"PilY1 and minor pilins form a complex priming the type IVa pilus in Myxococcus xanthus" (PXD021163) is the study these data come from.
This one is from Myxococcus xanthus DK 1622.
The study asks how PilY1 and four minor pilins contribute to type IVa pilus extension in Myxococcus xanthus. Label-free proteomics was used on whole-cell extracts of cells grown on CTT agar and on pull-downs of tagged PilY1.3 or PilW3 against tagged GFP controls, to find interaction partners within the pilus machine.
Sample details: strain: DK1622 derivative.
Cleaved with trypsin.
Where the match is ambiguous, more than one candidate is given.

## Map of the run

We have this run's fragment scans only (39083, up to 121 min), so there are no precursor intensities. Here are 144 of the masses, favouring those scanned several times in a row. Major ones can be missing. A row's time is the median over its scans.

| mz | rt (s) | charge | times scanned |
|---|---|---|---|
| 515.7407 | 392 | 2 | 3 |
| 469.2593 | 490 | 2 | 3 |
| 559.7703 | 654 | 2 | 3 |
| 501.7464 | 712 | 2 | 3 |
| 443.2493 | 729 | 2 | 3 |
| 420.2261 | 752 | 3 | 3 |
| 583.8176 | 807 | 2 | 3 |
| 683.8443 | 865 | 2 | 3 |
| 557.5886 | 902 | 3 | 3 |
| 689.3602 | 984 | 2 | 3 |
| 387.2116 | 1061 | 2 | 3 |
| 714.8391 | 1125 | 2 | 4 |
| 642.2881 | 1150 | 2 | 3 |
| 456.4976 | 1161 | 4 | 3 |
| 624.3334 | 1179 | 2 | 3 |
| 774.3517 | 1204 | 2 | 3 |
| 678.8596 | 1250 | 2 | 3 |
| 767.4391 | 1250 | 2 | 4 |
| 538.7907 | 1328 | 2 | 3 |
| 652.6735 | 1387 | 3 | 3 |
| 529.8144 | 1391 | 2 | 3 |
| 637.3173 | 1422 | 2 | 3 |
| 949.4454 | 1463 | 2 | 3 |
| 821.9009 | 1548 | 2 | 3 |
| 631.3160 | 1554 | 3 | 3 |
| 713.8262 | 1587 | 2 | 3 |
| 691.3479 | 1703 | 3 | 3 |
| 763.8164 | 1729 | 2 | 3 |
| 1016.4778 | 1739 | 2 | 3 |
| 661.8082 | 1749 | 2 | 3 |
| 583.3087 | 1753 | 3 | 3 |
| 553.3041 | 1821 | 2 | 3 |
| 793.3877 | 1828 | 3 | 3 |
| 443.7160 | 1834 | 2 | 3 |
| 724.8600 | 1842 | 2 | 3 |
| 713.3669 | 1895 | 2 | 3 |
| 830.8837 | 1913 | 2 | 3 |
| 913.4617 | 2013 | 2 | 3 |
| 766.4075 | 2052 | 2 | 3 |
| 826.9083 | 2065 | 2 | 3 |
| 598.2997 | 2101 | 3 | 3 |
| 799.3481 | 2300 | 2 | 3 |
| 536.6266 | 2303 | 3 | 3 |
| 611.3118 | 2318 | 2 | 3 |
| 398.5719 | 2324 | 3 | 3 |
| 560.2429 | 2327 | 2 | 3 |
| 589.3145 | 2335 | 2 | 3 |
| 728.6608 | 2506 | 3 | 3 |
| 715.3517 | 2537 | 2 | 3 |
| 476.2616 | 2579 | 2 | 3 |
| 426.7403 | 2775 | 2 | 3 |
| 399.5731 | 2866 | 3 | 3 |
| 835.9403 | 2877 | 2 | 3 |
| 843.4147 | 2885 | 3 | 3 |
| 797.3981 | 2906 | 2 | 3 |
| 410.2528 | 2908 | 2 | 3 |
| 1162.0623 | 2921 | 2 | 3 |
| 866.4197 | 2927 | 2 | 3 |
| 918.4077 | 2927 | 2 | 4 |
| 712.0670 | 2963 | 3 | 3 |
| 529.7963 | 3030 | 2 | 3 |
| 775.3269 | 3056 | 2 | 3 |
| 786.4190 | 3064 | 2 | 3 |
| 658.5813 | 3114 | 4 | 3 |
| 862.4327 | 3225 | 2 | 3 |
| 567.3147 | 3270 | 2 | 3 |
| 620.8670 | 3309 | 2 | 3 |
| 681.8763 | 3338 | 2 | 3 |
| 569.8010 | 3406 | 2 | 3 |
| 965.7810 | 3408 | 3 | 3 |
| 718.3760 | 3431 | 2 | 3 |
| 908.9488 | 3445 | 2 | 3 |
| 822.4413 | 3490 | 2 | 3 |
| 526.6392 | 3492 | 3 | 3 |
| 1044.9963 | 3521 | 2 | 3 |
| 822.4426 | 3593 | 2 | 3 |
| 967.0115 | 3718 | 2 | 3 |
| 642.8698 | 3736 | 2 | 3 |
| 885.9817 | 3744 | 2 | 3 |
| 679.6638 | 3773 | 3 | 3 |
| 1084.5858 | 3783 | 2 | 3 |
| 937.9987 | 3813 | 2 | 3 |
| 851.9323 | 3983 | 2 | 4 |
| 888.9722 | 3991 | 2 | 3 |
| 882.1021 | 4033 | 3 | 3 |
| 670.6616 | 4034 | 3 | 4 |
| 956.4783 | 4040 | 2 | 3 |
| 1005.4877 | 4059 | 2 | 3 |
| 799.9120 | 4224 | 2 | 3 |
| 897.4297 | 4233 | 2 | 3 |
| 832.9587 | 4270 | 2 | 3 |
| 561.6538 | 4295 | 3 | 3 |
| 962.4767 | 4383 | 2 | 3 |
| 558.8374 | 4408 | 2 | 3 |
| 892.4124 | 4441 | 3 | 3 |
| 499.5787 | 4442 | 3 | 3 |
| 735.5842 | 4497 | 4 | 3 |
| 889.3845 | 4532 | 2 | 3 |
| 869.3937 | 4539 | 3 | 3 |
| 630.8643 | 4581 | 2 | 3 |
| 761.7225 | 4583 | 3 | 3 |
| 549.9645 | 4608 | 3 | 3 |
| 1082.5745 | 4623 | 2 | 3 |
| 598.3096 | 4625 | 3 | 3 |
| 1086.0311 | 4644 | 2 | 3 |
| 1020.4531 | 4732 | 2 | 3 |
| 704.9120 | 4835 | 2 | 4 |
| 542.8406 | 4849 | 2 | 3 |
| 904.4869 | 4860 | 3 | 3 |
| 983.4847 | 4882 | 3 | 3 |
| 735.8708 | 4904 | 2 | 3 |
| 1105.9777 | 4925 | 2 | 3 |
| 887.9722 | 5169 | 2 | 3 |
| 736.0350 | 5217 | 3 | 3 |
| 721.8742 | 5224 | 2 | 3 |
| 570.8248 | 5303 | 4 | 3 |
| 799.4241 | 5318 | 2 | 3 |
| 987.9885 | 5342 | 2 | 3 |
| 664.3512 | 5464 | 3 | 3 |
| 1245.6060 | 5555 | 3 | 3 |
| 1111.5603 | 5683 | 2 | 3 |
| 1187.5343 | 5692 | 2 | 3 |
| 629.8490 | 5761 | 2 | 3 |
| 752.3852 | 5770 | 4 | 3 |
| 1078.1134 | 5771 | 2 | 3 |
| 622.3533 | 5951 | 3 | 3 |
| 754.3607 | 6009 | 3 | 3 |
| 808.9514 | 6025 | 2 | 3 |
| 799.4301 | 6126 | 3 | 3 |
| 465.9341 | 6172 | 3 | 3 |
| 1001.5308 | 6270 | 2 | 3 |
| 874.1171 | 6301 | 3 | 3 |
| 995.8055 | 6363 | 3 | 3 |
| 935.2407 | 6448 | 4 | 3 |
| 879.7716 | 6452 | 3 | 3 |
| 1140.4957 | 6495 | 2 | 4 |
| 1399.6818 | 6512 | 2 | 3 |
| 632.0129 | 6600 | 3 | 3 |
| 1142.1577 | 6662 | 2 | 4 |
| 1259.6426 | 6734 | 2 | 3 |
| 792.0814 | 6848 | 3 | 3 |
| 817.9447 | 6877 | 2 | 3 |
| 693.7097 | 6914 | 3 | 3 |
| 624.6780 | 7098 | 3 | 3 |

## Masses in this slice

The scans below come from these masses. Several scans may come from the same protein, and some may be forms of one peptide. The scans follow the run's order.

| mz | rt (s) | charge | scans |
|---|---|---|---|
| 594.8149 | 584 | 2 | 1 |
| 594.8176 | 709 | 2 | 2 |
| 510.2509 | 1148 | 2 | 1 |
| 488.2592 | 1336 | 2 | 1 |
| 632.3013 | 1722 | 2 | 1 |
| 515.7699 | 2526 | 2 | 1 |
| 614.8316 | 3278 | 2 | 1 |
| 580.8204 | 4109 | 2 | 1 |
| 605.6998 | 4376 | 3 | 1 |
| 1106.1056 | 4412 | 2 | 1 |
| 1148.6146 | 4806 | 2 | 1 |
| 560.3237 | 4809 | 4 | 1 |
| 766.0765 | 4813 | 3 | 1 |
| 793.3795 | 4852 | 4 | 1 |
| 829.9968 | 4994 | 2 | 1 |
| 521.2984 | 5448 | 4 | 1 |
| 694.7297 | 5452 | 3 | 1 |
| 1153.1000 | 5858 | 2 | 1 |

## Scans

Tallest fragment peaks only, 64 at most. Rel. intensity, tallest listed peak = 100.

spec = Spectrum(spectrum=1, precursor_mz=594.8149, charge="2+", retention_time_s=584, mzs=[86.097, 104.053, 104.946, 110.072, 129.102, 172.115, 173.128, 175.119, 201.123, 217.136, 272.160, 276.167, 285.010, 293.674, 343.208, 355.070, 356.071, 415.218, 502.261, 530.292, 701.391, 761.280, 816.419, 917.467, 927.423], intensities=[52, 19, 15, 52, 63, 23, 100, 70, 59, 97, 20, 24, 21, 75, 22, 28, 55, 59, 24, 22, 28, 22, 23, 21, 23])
Peptide call: SLATDAKPETR (confidence 99%)
Source protein: WD domain G-beta repeat/PBS lyase HEAT-like repeat protein (MXAN_0142, Q1DFZ8)
Fragment assignments: y1 175.119 | y2 276.167 | y4 502.261 | y6 701.391 | y7 816.419 | y8 917.467 | b2 201.123 | b3 272.160 | a2 173.128 | immonium L/I 86.097

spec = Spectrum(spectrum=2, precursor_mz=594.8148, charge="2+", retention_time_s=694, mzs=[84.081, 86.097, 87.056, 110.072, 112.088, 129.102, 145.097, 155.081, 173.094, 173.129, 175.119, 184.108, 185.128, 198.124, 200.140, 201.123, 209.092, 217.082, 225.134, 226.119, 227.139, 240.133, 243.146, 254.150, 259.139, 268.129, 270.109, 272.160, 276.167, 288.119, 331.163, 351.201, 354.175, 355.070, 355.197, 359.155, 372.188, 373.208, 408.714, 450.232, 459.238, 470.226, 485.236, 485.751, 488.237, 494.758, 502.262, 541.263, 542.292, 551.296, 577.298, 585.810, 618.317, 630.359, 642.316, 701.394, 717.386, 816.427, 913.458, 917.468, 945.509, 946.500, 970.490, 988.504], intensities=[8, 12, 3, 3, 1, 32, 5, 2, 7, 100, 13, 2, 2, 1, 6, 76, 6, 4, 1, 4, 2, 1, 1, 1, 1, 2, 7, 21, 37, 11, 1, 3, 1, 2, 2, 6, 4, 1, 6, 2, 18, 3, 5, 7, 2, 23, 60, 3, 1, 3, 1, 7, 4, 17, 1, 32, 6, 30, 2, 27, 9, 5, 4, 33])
The same precursor as scan 1, but 2 min later. Recurring here: scan 1's b2, b3, y1, y2, y4, y6, y7 and y8.
Peptide call: SLATDAKPETR (confidence 99%)
Source protein: WD domain G-beta repeat/PBS lyase HEAT-like repeat protein (MXAN_0142, Q1DFZ8)
Fragment assignments: y1 175.119 | y2 276.167 | y4 502.262 | y5 630.359 | y6 701.394 | y6^2+ 351.201 | y7 816.427 | y7^2+ 408.714 | y8 917.468 | y8^2+ 459.238 | y9 988.504 | y9^2+ 494.758 | y10^2+ 551.296 | b2 201.123 | b3 272.160 | b4 373.208 | b5 488.237 | b9 913.458 | y2-NH3 259.139 | y4-NH3 485.236 | y8-H2O^2+ 450.232 | y9-H2O 970.490 | y9-H2O^2+ 485.751 | y10-H2O^2+ 542.292 | b3-H2O 254.150 | b4-H2O 355.197 | b5-H2O 470.226 | b6-H2O 541.263 | a2 173.129 | precursor-H2O^2+ 585.810 | internal AT-CO 145.097 | internal AT-H2O 155.081 | internal AT 173.094 | internal LA 185.128 | internal AK 200.140 | internal TD 217.082 | internal ATD-H2O 270.109 | internal ATD 288.119 | internal ATDA 359.155 | immonium K-NH3 84.081 | immonium L/I 86.097 | immonium R-NH3 112.088

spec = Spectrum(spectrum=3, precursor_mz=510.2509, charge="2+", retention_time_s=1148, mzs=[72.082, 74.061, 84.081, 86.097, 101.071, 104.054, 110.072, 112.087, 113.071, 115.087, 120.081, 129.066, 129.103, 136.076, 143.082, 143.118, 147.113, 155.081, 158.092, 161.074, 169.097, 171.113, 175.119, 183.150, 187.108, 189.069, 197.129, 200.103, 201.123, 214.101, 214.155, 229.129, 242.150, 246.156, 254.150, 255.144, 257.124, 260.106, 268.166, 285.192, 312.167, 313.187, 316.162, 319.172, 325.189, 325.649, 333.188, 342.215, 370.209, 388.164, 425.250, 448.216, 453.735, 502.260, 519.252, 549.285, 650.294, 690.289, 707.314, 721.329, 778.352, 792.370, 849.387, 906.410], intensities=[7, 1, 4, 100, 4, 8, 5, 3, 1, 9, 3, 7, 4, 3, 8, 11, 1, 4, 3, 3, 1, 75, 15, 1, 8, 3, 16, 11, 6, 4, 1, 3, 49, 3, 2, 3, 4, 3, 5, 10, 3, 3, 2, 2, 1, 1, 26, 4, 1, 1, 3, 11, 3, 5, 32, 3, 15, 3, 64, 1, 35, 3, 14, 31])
Peptide call: LGAAGMADSAR (confidence 99%)
Source protein: WD domain G-beta repeat/PBS lyase HEAT-like repeat protein (MXAN_0142, Q1DFZ8)
Fragment assignments: y1 175.119 | y2 246.156 | y3 333.188 | y4 448.216 | y5 519.252 | y6 650.294 | y6^2+ 325.649 | y7 707.314 | y8 778.352 | y9 849.387 | y10 906.410 | b2 171.113 | b3 242.150 | b4 313.187 | b5 370.209 | y1-NH3 158.092 | y2-NH3 229.129 | y3-NH3 316.162 | y7-NH3 690.289 | a2 143.118 | a3 214.155 | a4 285.192 | a5 342.215 | internal GA-CO 101.071 | internal AA-CO 115.087 | internal GA 129.066 | internal AA 143.082 | internal GM-CO 161.074 | internal GM 189.069 | internal GAA 200.103 | internal GAAG 257.124 | internal AGM 260.106 | immonium L/I 86.097 | immonium M 104.054 | immonium R-NH3 112.087

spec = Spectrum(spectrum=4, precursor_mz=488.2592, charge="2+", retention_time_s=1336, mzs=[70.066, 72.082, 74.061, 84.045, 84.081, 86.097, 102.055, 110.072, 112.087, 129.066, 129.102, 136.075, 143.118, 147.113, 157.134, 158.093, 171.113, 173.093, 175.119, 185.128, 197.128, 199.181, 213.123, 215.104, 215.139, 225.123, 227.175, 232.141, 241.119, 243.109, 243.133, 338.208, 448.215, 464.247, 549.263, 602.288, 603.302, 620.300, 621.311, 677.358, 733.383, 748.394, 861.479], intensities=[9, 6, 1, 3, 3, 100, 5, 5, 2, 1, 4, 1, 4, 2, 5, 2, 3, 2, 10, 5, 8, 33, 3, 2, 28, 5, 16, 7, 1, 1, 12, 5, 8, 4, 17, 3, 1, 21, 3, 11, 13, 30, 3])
Peptide call: ELLATSEGR (confidence 99%)
Source protein: WD domain G-beta repeat/PBS lyase HEAT-like repeat protein (MXAN_0142, Q1DFZ8)
Fragment assignments: y1 175.119 | y2 232.141 | y4 448.215 | y5 549.263 | y6 620.300 | y7 733.383 | b2 243.133 | y1-NH3 158.093 | y6-H2O 602.288 | b2-H2O 225.123 | b3-H2O 338.208 | a1 102.055 | a2 215.139 | internal LA-CO 157.134 | internal AT 173.093 | internal LA 185.128 | immonium T 74.061 | immonium E-H2O 84.045 | immonium L/I 86.097 | immonium R-NH3 112.087
Likely interfering peptide: ILAGGVSTTR/2 at m/z 487.79, with b2 227.175 | y4 464.247 | y7 677.358 | y8 748.394 | y9 861.479

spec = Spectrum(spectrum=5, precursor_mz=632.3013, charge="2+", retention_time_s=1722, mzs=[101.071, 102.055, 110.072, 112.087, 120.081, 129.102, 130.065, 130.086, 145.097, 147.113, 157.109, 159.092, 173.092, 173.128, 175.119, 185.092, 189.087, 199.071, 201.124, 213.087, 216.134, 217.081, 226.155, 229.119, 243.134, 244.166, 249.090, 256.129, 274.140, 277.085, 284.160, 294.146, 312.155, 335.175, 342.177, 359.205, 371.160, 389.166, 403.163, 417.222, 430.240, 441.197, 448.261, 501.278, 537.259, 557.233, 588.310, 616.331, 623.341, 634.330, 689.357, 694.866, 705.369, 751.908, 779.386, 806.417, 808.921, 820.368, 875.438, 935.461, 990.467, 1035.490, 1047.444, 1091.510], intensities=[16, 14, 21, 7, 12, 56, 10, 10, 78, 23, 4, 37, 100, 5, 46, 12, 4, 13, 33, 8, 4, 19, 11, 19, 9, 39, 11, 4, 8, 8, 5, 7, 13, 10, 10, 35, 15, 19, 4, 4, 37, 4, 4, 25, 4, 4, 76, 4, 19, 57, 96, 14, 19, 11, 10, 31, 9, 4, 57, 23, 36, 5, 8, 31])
Peptide call: TATDWTSAAPSR (confidence 99%)
Source protein: WD domain G-beta repeat/PBS lyase HEAT-like repeat protein (MXAN_0142, Q1DFZ8)
Fragment assignments: y1 175.119 | y3 359.205 | y4 430.240 | y5 501.278 | y6 588.310 | y7 689.357 | y8 875.438 | y9 990.467 | y10 1091.510 | b2 173.092 | b3 274.140 | b4 389.166 | y1-H2O 157.109 | y3-NH3 342.177 | y10-H2O^2+ 537.259 | b3-H2O 256.129 | b4-H2O 371.160 | b5-H2O 557.233 | a2 145.097 | internal PS 185.092 | internal TS 189.087 | internal TD-H2O 199.071 | internal TD 217.081 | internal TDW 403.163 | immonium R-NH3 112.087 | immonium W 159.092

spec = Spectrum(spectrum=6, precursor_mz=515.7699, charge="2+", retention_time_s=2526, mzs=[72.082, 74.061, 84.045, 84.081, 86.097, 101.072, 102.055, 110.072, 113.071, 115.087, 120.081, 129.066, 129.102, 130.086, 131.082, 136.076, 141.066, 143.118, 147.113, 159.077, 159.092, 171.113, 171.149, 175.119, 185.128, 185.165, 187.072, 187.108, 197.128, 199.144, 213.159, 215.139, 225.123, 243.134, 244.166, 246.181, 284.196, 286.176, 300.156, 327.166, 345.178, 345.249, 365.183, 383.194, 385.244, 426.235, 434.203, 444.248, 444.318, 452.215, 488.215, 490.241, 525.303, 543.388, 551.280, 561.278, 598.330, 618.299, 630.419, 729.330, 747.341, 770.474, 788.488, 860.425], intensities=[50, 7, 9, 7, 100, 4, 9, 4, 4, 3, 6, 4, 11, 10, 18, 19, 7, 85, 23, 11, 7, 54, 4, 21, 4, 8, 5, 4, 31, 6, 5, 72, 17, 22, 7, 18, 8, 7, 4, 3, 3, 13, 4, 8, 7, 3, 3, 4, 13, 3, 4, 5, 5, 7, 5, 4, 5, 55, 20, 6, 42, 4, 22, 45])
Peptide call: AVLEGAWER (confidence 99%)
Source protein: WD domain G-beta repeat/PBS lyase HEAT-like repeat protein (MXAN_0142, Q1DFZ8)
Fragment assignments: y1 175.119 | y3 490.241 | y4 561.278 | y5 618.299 | y6 747.341 | y7 860.425 | b2 171.113 | b3 284.196 | y6-H2O 729.330 | a2 143.118 | internal GA-CO 101.072 | internal GA 129.066 | internal EG-CO 159.077 | internal VL-CO 185.165 | internal EG 187.072 | internal VL 213.159 | immonium V 72.082 | immonium E-H2O 84.045 | immonium L/I 86.097 | immonium E 102.055 | immonium W 159.092
Likely interfering peptide: ELGTSVVVVK/2 at m/z 515.81, with y1 147.113 | b2 243.134 | y2 246.181 | b3 300.156 | y3 345.249 | y4 444.318 | y5 543.388 | y6 630.419 | y8 788.488

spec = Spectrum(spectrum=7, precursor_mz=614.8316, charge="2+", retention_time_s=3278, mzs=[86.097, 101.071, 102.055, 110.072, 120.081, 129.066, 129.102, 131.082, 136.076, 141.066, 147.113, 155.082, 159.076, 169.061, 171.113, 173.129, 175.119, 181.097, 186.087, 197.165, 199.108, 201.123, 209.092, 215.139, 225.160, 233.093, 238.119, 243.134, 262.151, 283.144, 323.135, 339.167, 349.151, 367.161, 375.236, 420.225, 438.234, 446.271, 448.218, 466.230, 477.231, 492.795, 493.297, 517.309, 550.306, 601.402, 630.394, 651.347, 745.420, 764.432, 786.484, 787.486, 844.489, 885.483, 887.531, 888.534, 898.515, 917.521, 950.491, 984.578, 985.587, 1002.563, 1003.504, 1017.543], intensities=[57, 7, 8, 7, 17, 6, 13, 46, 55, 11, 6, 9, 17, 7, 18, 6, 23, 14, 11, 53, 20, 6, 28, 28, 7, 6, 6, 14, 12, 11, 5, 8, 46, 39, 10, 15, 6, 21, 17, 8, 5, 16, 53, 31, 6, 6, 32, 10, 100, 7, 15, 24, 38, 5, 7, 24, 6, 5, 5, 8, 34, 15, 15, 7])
Peptide call: EPGTVDLAALSR (confidence 99%)
Source protein: WD domain G-beta repeat/PBS lyase HEAT-like repeat protein (MXAN_0142, Q1DFZ8)
Fragment assignments: y1 175.119 | y2 262.151 | y3 375.236 | y4 446.271 | y5 517.309 | y6 630.394 | y7 745.420 | y8 844.489 | y10 1002.563 | y11^2+ 550.306 | b2-H2O 209.092 | b4-H2O 367.161 | b5-H2O 466.230 | a1 102.055 | a2 199.108 | immonium L/I 86.097
Likely interfering peptide: LEPTGQSLLLR/2 at m/z 613.86, with b2 243.134 | y5 601.402 | y7 786.484 | y8 887.531 | y9 984.578

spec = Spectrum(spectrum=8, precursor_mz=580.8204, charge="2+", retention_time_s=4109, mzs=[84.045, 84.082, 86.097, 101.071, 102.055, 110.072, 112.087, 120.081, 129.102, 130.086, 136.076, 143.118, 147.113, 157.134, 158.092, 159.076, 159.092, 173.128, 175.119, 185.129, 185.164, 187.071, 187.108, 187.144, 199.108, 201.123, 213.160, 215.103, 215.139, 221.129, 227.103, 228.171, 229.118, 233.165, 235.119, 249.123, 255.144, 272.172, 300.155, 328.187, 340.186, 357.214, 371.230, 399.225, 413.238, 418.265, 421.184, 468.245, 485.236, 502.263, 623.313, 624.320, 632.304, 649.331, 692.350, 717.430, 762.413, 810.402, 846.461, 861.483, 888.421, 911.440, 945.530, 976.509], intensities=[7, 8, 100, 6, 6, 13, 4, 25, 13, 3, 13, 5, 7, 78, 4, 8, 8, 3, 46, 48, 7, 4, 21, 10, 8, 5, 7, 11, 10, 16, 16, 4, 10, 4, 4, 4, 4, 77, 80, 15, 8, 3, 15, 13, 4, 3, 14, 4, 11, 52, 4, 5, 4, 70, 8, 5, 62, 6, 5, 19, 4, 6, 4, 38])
Peptide call: ALDVLFPTER (confidence 99%)
Source protein: WD domain G-beta repeat/PBS lyase HEAT-like repeat protein (MXAN_0142, Q1DFZ8)
Fragment assignments: y1 175.119 | y4 502.263 | y5 649.331 | y6 762.413 | y7 861.483 | y8 976.509 | b2 185.129 | b3 300.155 | b4 399.225 | y1-NH3 158.092 | y4-NH3 485.236 | y5-NH3 632.304 | a2 157.134 | a4 371.230 | internal VL-CO 185.164 | internal DV-CO 187.108 | internal PT 199.108 | internal LD-CO 201.123 | internal VL 213.160 | internal DV 215.103 | internal LD 229.118 | internal LDV 328.187 | immonium E-H2O 84.045 | immonium L/I 86.097 | immonium E 102.055 | immonium R-NH3 112.087 | immonium F 120.081

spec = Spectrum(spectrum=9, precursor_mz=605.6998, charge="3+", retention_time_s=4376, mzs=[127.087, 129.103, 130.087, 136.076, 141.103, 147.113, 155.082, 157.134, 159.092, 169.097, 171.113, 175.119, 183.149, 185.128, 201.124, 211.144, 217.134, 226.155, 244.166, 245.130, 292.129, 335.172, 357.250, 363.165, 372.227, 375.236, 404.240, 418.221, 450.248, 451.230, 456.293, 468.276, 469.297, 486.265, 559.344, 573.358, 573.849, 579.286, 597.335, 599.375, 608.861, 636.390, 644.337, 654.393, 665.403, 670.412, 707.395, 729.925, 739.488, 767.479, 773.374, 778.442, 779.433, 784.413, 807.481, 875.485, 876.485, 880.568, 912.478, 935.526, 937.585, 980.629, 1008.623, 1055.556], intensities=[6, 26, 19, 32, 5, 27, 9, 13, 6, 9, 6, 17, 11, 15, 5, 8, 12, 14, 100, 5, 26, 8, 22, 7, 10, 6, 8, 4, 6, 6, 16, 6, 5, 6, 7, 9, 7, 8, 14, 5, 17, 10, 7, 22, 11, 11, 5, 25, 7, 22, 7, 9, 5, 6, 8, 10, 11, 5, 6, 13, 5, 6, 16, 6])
Peptide call: RLSVPTLLGAHALEPLK (confidence 99%)
Source protein: WD domain G-beta repeat/PBS lyase HEAT-like repeat protein (MXAN_0142, Q1DFZ8)
Fragment assignments: y1 147.113 | y3 357.250 | y5 599.375 | y6 670.412 | y7 807.481 | y7^2+ 404.240 | y9 935.526 | b4 456.293 | b6 654.393 | b7 767.479 | b8 880.568 | b9 937.585 | b9^2+ 469.297 | b10 1008.623 | b12^2+ 608.861 | b13^2+ 665.403 | b14^2+ 729.925 | b15^2+ 778.442 | y1-H2O 129.103 | y1-NH3 130.087 | b2-NH3^2+ 127.087 | b6-H2O 636.390 | b7-H2O^2+ 375.236 | a7 739.488 | a10 980.629 | internal HALE 451.230

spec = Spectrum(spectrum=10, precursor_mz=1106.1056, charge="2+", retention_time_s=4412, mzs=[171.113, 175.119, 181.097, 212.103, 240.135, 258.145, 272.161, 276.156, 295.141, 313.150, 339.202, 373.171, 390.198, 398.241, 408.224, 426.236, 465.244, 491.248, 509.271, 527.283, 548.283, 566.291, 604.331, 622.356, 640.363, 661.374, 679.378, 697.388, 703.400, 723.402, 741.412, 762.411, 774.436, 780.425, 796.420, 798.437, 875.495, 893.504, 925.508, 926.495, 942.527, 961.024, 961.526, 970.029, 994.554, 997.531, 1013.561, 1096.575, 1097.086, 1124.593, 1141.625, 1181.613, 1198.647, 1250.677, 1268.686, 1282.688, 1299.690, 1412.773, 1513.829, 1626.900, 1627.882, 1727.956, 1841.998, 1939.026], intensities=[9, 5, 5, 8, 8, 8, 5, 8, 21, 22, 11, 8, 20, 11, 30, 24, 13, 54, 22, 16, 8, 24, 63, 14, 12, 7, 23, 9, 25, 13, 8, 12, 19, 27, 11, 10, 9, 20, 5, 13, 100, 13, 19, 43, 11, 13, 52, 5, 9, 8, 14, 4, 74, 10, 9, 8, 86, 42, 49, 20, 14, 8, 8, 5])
Peptide call: LGTPGGTLTLTGQAPAAVLTNEK at M+1 (confidence 99%)
Source protein: WD domain G-beta repeat/PBS lyase HEAT-like repeat protein (MXAN_0142, Q1DFZ8)
Fragment assignments: y2 276.156 | y3 390.198 | y4 491.248 | y5 604.331 | y6 703.400 | y7 774.436 | y9 942.527 | y10 1013.561 | y11 1141.625 | y12 1198.647 | y13 1299.690 | y14 1412.773 | y15 1513.829 | y16 1626.900 | y17 1727.956 | y19 1841.998 | y20^2+ 970.029 | b2 171.113 | b3 272.161 | b5 426.236 | b8 697.388 | b9 798.437 | b14 1268.686 | y2-H2O 258.145 | y3-NH3 373.171 | y9-NH3 925.508 | y11-NH3 1124.593 | y12-NH3 1181.613 | y20-H2O^2+ 961.024 | b5-H2O 408.224 | b6-H2O 465.244 | b7-H2O 566.291 | b8-H2O 679.378 | b9-H2O 780.425 | b10-H2O 893.504 | b11-H2O 994.554 | b14-H2O 1250.677 | a5 398.241 | precursor-NH3^2+ 1097.086 | internal PGG 212.103 | internal APA 240.135 | internal GTPG 313.150 | internal PAAV 339.202 | internal PGGTLT 527.283 | y20-H2O^2+ isotope 961.526

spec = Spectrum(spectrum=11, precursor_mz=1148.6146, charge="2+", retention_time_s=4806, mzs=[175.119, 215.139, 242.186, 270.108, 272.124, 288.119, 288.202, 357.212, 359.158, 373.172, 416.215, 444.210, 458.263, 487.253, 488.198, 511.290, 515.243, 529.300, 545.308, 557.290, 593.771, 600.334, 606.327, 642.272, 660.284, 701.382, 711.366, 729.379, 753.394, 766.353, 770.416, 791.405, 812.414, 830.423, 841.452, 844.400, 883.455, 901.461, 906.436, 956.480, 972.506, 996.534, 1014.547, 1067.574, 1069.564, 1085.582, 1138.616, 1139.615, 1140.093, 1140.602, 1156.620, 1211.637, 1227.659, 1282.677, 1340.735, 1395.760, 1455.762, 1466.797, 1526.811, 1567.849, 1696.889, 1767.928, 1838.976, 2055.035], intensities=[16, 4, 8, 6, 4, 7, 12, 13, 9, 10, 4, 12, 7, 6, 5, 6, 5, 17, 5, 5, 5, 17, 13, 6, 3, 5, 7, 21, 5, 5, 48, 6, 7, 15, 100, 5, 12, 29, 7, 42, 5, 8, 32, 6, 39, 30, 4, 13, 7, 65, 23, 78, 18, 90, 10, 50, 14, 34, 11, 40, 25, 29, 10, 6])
Peptide call: LKDTAAETALAAALDAPQQELR (confidence 99%)
Source protein: WD domain G-beta repeat/PBS lyase HEAT-like repeat protein (MXAN_0142, Q1DFZ8)
Fragment assignments: y1 175.119 | y2 288.202 | y4 545.308 | y6 770.416 | y7 841.452 | y8 956.480 | y9 1069.564 | y10 1140.602 | y11 1211.637 | y11^2+ 606.327 | y12 1282.677 | y13 1395.760 | y14 1466.797 | y15 1567.849 | y16 1696.889 | y17 1767.928 | y18 1838.976 | y20 2055.035 | b2 242.186 | b3 357.212 | b4 458.263 | b5 529.300 | b6 600.334 | b7 729.379 | b8 830.423 | b9 901.461 | b10 1014.547 | b11 1085.582 | b12 1156.620 | b13 1227.659 | b14 1340.735 | b15 1455.762 | b16 1526.811 | y6-NH3 753.394 | b5-H2O 511.290 | b7-H2O 711.366 | b8-H2O 812.414 | b9-H2O 883.455 | b10-H2O 996.534 | b11-H2O 1067.574 | b12-H2O 1138.616 | a7 701.382 | precursor-H2O^2+ 1139.615 | precursor-NH3^2+ 1140.093 | internal DTA-H2O 270.108 | internal AAE 272.124 | internal DTA 288.119 | internal DTAA 359.158 | internal TAAE 373.172 | internal KDTA 416.215

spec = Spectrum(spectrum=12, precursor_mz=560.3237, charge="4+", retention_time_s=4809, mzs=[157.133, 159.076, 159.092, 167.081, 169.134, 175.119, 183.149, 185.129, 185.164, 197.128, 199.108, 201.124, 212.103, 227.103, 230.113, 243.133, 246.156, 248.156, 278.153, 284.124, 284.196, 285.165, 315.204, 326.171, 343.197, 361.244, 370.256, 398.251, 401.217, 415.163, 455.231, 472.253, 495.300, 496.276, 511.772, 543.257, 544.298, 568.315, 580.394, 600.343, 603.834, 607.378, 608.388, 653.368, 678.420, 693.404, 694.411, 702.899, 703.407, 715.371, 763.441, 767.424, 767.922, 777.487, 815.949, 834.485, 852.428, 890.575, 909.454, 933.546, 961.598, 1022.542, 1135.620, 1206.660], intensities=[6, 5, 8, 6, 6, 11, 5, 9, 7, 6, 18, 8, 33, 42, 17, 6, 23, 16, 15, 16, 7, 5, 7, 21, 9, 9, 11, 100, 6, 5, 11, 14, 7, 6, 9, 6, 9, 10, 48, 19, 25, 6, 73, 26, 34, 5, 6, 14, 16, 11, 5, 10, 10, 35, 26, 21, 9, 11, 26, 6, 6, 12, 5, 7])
Peptide call: RGALPLPEVVALLGHDKPEAR (confidence 99%)
Source protein: WD domain G-beta repeat/PBS lyase HEAT-like repeat protein (MXAN_0142, Q1DFZ8)
Fragment assignments: y1 175.119 | y2 246.156 | y4 472.253 | y5 600.343 | y6 715.371 | y7 852.428 | y8 909.454 | y8^2+ 455.231 | y9 1022.542 | y9^2+ 511.772 | y10 1135.620 | y10^2+ 568.315 | y11 1206.660 | y11^2+ 603.834 | y12^2+ 653.368 | y13^2+ 702.899 | y14^2+ 767.424 | y15^2+ 815.949 | y15^3+ 544.298 | b3 285.165 | b4 398.251 | b5 495.300 | b5^2+ 248.156 | b6 608.388 | b8 834.485 | b9 933.546 | a4 370.256 | a6 580.394 | internal AL-CO 157.133 | internal AL 185.129 | internal PE-CO 199.108 | internal PE 227.103 | internal VAL 284.196 | internal PEV 326.171 | internal PEVVA 496.276 | y13^2+ isotope 703.407 | y14^2+ isotope 767.922

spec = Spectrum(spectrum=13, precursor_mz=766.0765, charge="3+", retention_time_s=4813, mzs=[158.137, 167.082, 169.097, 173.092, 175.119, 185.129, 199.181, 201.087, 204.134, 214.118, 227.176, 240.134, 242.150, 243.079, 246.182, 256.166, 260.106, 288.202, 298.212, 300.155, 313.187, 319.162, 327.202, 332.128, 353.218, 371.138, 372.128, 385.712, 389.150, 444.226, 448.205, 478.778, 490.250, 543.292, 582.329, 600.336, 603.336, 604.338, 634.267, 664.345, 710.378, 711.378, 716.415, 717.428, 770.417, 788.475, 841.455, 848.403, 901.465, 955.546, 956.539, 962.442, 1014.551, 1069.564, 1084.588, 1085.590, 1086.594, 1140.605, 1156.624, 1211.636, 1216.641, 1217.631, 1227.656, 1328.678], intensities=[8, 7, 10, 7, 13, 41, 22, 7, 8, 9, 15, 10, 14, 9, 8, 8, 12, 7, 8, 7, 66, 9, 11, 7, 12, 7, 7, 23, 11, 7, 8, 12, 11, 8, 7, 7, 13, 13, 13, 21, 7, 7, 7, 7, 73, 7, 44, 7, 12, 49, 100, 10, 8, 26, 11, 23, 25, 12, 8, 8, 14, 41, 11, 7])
Same neutral mass as scan 11, in a different charge state and at about the same time. Shared peaks include that scan's b13, y1, y2, y6, y7, y9, y10 and y11.
Peptide call: LKDTAAETALAAALDAPQQELR (confidence 90%)
Source protein: WD domain G-beta repeat/PBS lyase HEAT-like repeat protein (MXAN_0142, Q1DFZ8)
Fragment assignments: y1 175.119 | y2 288.202 | y6 770.417 | y6^2+ 385.712 | y7 841.455 | y9 1069.564 | y10 1140.605 | y11 1211.636 | b6 600.336 | b9 901.465 | b10 1014.551 | b11 1085.590 | b11^2+ 543.292 | b12 1156.624 | b13 1227.656 | b6-H2O 582.329 | internal AAA 214.118 | internal ALA 256.166 | internal ALD 300.155 | internal ALAA 327.202 | b11 isotope 1086.594

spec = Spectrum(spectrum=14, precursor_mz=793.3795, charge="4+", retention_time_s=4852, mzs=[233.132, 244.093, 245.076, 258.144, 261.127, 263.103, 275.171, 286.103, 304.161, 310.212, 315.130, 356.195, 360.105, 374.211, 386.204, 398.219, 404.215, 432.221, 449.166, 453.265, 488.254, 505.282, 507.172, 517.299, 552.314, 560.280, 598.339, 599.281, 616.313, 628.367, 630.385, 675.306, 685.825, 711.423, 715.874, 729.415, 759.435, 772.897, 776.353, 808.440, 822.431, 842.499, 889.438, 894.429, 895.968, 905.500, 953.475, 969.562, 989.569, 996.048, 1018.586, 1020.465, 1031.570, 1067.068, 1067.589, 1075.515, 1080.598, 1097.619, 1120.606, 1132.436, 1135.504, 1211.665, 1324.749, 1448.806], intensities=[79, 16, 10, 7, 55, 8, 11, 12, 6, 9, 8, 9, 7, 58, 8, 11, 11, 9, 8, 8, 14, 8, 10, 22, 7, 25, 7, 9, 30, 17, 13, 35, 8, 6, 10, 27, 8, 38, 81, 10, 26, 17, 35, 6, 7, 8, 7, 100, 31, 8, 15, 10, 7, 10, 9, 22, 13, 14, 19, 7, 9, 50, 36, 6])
Peptide call: none found
Several fragments fit a peptide of similar m/z: DTSYMFITGPDVIK/2 at m/z 793.89, with y6 628.367 | y7 729.415 | y8 842.499 | y9 989.569 | y10 1120.606

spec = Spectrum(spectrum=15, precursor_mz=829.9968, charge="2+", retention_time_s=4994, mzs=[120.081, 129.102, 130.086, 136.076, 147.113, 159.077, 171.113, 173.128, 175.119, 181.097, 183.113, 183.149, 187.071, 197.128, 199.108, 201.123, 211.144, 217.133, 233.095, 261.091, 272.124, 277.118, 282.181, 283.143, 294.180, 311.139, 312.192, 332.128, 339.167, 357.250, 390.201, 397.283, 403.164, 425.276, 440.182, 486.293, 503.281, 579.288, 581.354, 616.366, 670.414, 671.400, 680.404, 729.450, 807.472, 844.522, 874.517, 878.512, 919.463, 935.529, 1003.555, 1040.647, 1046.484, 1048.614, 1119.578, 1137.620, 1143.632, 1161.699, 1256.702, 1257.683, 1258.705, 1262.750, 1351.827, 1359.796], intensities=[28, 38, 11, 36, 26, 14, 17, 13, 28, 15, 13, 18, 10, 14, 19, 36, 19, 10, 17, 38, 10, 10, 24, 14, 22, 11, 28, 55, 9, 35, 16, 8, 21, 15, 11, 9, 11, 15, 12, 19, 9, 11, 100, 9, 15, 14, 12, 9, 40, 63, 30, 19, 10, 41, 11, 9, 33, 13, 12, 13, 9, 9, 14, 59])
Against scan 9, this peptide measures about 156.10 Da lighter. The peaks in common include scan 9's y1, y3, y6, y7 and y9.
Peptide call: LSVPTLLGAHALEPLK (confidence 99%)
Source protein: WD domain G-beta repeat/PBS lyase HEAT-like repeat protein (MXAN_0142, Q1DFZ8)
Fragment assignments: y1 147.113 | y3 357.250 | y4 486.293 | y6 670.414 | y7 807.472 | y8 878.512 | y9 935.529 | y10 1048.614 | y11 1161.699 | y11^2+ 581.354 | y12 1262.750 | y13 1359.796 | y13^2+ 680.404 | b2 201.123 | y1-H2O 129.102 | y1-NH3 130.086 | y13-H2O^2+ 671.400 | b2-H2O 183.113 | b3-H2O 282.181 | a2 173.128 | internal PTL-H2O 294.180 | internal PTL 312.192 | internal PTLL 425.276

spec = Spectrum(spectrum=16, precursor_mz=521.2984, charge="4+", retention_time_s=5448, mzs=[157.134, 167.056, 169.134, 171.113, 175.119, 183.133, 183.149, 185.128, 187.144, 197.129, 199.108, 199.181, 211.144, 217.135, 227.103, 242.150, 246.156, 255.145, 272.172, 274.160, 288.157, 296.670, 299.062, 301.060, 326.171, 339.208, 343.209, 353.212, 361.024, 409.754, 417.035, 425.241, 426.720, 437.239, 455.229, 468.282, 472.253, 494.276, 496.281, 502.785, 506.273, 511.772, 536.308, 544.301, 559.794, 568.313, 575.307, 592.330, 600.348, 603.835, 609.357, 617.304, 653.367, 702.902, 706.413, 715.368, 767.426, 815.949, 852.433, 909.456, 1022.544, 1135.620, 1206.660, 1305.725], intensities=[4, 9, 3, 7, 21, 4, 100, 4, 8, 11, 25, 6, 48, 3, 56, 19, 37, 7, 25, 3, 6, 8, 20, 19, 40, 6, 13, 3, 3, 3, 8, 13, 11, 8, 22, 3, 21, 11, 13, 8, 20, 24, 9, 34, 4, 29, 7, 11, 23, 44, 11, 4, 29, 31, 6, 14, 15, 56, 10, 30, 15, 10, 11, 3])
Compared with scan 12, this peptide measures about 156.10 Da lighter. The peaks in common include scan 12's y10^2+, y11, y11^2+, y12^2+, y13^2+, y14^2+, y15^2+ and y15^3+. Shifted by that mass: scan 12's b4 to 242.150 (b3 here), b5 to 339.208 (b4 here).
Peptide call: GALPLPEVVALLGHDKPEAR (confidence 99%)
Source protein: WD domain G-beta repeat/PBS lyase HEAT-like repeat protein (MXAN_0142, Q1DFZ8)
Fragment assignments: y1 175.119 | y2 246.156 | y4 472.253 | y5 600.348 | y6 715.368 | y7 852.433 | y7^2+ 426.720 | y8 909.456 | y8^2+ 455.229 | y9 1022.544 | y9^2+ 511.772 | y10 1135.620 | y10^2+ 568.313 | y11 1206.660 | y11^2+ 603.835 | y12 1305.725 | y12^2+ 653.367 | y13^2+ 702.902 | y14^2+ 767.426 | y15^2+ 815.949 | y15^3+ 544.301 | b3 242.150 | b4 339.208 | y10-NH3^2+ 559.794 | internal AL-CO 157.134 | internal VA 171.113 | internal LP-CO 183.149 | internal AL 185.128 | internal PE-CO 199.108 | internal LP 211.144 | internal PE 227.103 | internal PEV 326.171 | internal PEVV 425.241 | internal PLPE 437.239 | internal PEVVA 496.281 | internal PLPEV 536.308 | internal PEVVAL 609.357

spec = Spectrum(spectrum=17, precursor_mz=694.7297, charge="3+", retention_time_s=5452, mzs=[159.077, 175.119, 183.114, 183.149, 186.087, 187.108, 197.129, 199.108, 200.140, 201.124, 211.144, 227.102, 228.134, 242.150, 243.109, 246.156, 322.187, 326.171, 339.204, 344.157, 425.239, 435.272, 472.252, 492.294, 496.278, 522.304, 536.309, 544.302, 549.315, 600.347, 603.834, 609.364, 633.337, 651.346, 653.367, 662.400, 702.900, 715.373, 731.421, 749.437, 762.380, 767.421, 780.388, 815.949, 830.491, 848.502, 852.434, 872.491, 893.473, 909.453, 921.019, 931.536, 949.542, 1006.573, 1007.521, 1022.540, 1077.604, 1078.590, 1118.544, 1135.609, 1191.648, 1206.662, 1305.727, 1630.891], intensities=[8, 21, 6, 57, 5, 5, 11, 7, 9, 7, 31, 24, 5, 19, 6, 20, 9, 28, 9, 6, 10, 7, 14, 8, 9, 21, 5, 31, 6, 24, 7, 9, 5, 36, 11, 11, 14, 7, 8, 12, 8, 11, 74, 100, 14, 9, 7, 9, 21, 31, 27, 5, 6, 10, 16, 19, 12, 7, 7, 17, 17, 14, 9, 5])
Same neutral mass as scan 16, at another charge and at about the same time. Recurring here: that scan's y9, y11, y11^2+, y12, y12^2+, y13^2+, y14^2+ and y15^2+.
Peptide call: GALPLPEVVALLGHDKPEAR (confidence 99%)
Source protein: WD domain G-beta repeat/PBS lyase HEAT-like repeat protein (MXAN_0142, Q1DFZ8)
Fragment assignments: y1 175.119 | y2 246.156 | y4 472.252 | y5 600.347 | y6 715.373 | y7 852.434 | y8 909.453 | y9 1022.540 | y11 1206.662 | y11^2+ 603.834 | y12 1305.727 | y12^2+ 653.367 | y13^2+ 702.900 | y14^2+ 767.421 | y15 1630.891 | y15^2+ 815.949 | y16^2+ 872.491 | y17^2+ 921.019 | b3 242.150 | b4 339.204 | internal PEV 326.171 | internal PEVV 425.239 | internal PEVVA 496.278 | internal PLPEV 536.309 | internal PEVVAL 609.364
Likely interfering peptide: AGLIHGLSVTGANIEESLFR/3 at m/z 695.37, with y2 322.187 | y3 435.272 | b5 492.294 | y4 522.304 | b6 549.315 | y5 651.346 | b7 662.400 | y6 780.388 | b9 848.502 | y7 893.473 | b10 949.542 | b11 1006.573 | y8 1007.521 | b12 1077.604 | b13 1191.648

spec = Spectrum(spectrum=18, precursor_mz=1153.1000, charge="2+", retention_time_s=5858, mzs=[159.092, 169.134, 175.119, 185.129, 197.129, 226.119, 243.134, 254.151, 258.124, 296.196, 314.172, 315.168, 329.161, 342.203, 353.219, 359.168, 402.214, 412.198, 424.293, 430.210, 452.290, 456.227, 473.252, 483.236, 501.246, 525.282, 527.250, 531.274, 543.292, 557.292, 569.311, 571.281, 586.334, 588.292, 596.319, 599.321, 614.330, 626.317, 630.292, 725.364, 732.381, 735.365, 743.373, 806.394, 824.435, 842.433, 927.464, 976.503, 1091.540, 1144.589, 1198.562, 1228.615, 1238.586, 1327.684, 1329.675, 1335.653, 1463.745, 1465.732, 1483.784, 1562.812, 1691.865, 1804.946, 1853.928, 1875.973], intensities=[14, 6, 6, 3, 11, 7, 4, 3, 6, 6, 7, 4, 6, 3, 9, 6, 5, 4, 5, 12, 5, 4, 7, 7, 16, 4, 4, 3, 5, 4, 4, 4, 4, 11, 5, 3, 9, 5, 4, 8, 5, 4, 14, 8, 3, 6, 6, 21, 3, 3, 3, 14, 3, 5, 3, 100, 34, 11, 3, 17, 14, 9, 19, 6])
Peptide call: ATAWALEVKPFDAVAFGPMGAR (confidence 99%)
Source protein: WD domain G-beta repeat/PBS lyase HEAT-like repeat protein (MXAN_0142, Q1DFZ8)
Fragment assignments: y1 175.119 | y5 531.274 | y6 588.292 | y7 735.365 | y8 806.394 | y10 976.503 | y11 1091.540 | y12 1238.586 | y13 1335.653 | y14 1463.745 | y14^2+ 732.381 | y15 1562.812 | y16 1691.865 | y17 1804.946 | y18 1875.973 | b4 430.210 | b5 501.246 | b6 614.330 | b7 743.373 | b8 842.433 | b12 1329.675 | b3-H2O 226.119 | b4-H2O 412.198 | b5-H2O 483.236 | b6-H2O 596.319 | b7-H2O 725.364 | b8-H2O 824.435 | b11-NH3^2+ 599.321 | a4 402.214 | a5 473.252 | a6 586.334 | precursor-NH3^2+ 1144.589 | internal AL 185.129 | internal LE 243.134 | internal AW 258.124 | internal ALE 314.172 | internal AWA 329.161 | internal LEV 342.203 | immonium W 159.092

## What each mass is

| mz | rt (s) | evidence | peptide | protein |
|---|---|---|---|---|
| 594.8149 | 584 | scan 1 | SLATDAKPETR | WD domain G-beta repeat/PBS lyase HEAT-like repeat protein (Q1DFZ8) |
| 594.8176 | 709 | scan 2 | SLATDAKPETR | WD domain G-beta repeat/PBS lyase HEAT-like repeat protein (Q1DFZ8) |
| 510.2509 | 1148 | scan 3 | LGAAGMADSAR | WD domain G-beta repeat/PBS lyase HEAT-like repeat protein (Q1DFZ8) |
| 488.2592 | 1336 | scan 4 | ELLATSEGR | WD domain G-beta repeat/PBS lyase HEAT-like repeat protein (Q1DFZ8) |
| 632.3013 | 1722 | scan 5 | TATDWTSAAPSR | WD domain G-beta repeat/PBS lyase HEAT-like repeat protein (Q1DFZ8) |
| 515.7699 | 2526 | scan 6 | AVLEGAWER | WD domain G-beta repeat/PBS lyase HEAT-like repeat protein (Q1DFZ8) |
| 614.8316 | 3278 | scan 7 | EPGTVDLAALSR | WD domain G-beta repeat/PBS lyase HEAT-like repeat protein (Q1DFZ8) |
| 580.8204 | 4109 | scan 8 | ALDVLFPTER | WD domain G-beta repeat/PBS lyase HEAT-like repeat protein (Q1DFZ8) |
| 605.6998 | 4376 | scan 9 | RLSVPTLLGAHALEPLK | WD domain G-beta repeat/PBS lyase HEAT-like repeat protein (Q1DFZ8) |
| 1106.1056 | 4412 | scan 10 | LGTPGGTLTLTGQAPAAVLTNEK at M+1 | WD domain G-beta repeat/PBS lyase HEAT-like repeat protein (Q1DFZ8) |
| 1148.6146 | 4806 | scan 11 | LKDTAAETALAAALDAPQQELR | WD domain G-beta repeat/PBS lyase HEAT-like repeat protein (Q1DFZ8) |
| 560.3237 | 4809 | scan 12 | RGALPLPEVVALLGHDKPEAR | WD domain G-beta repeat/PBS lyase HEAT-like repeat protein (Q1DFZ8) |
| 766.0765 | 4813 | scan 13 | LKDTAAETALAAALDAPQQELR | WD domain G-beta repeat/PBS lyase HEAT-like repeat protein (Q1DFZ8) |
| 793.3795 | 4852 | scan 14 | unassigned | - |
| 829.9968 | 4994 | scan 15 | LSVPTLLGAHALEPLK | WD domain G-beta repeat/PBS lyase HEAT-like repeat protein (Q1DFZ8) |
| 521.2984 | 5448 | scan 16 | GALPLPEVVALLGHDKPEAR | WD domain G-beta repeat/PBS lyase HEAT-like repeat protein (Q1DFZ8) |
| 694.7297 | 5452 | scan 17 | GALPLPEVVALLGHDKPEAR | WD domain G-beta repeat/PBS lyase HEAT-like repeat protein (Q1DFZ8) |
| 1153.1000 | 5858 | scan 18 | ATAWALEVKPFDAVAFGPMGAR | WD domain G-beta repeat/PBS lyase HEAT-like repeat protein (Q1DFZ8) |

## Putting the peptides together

- Scans 1, 2, 3, 4, 5, 6, 7, 8, 9, 10, 11, 12, 13, 15, 16, 17 and 18: 14 peptides of WD domain G-beta repeat/PBS lyase HEAT-like repeat protein (MXAN_0142, Q1DFZ8). These scans cover residues 1790-1811, 1817-1826, 1881-1901, 1917-1928, 1937-1948, 1950-1958, 1966-1976, 2001-2023, 2059-2080 and 2084-2120 of its 2179 residues.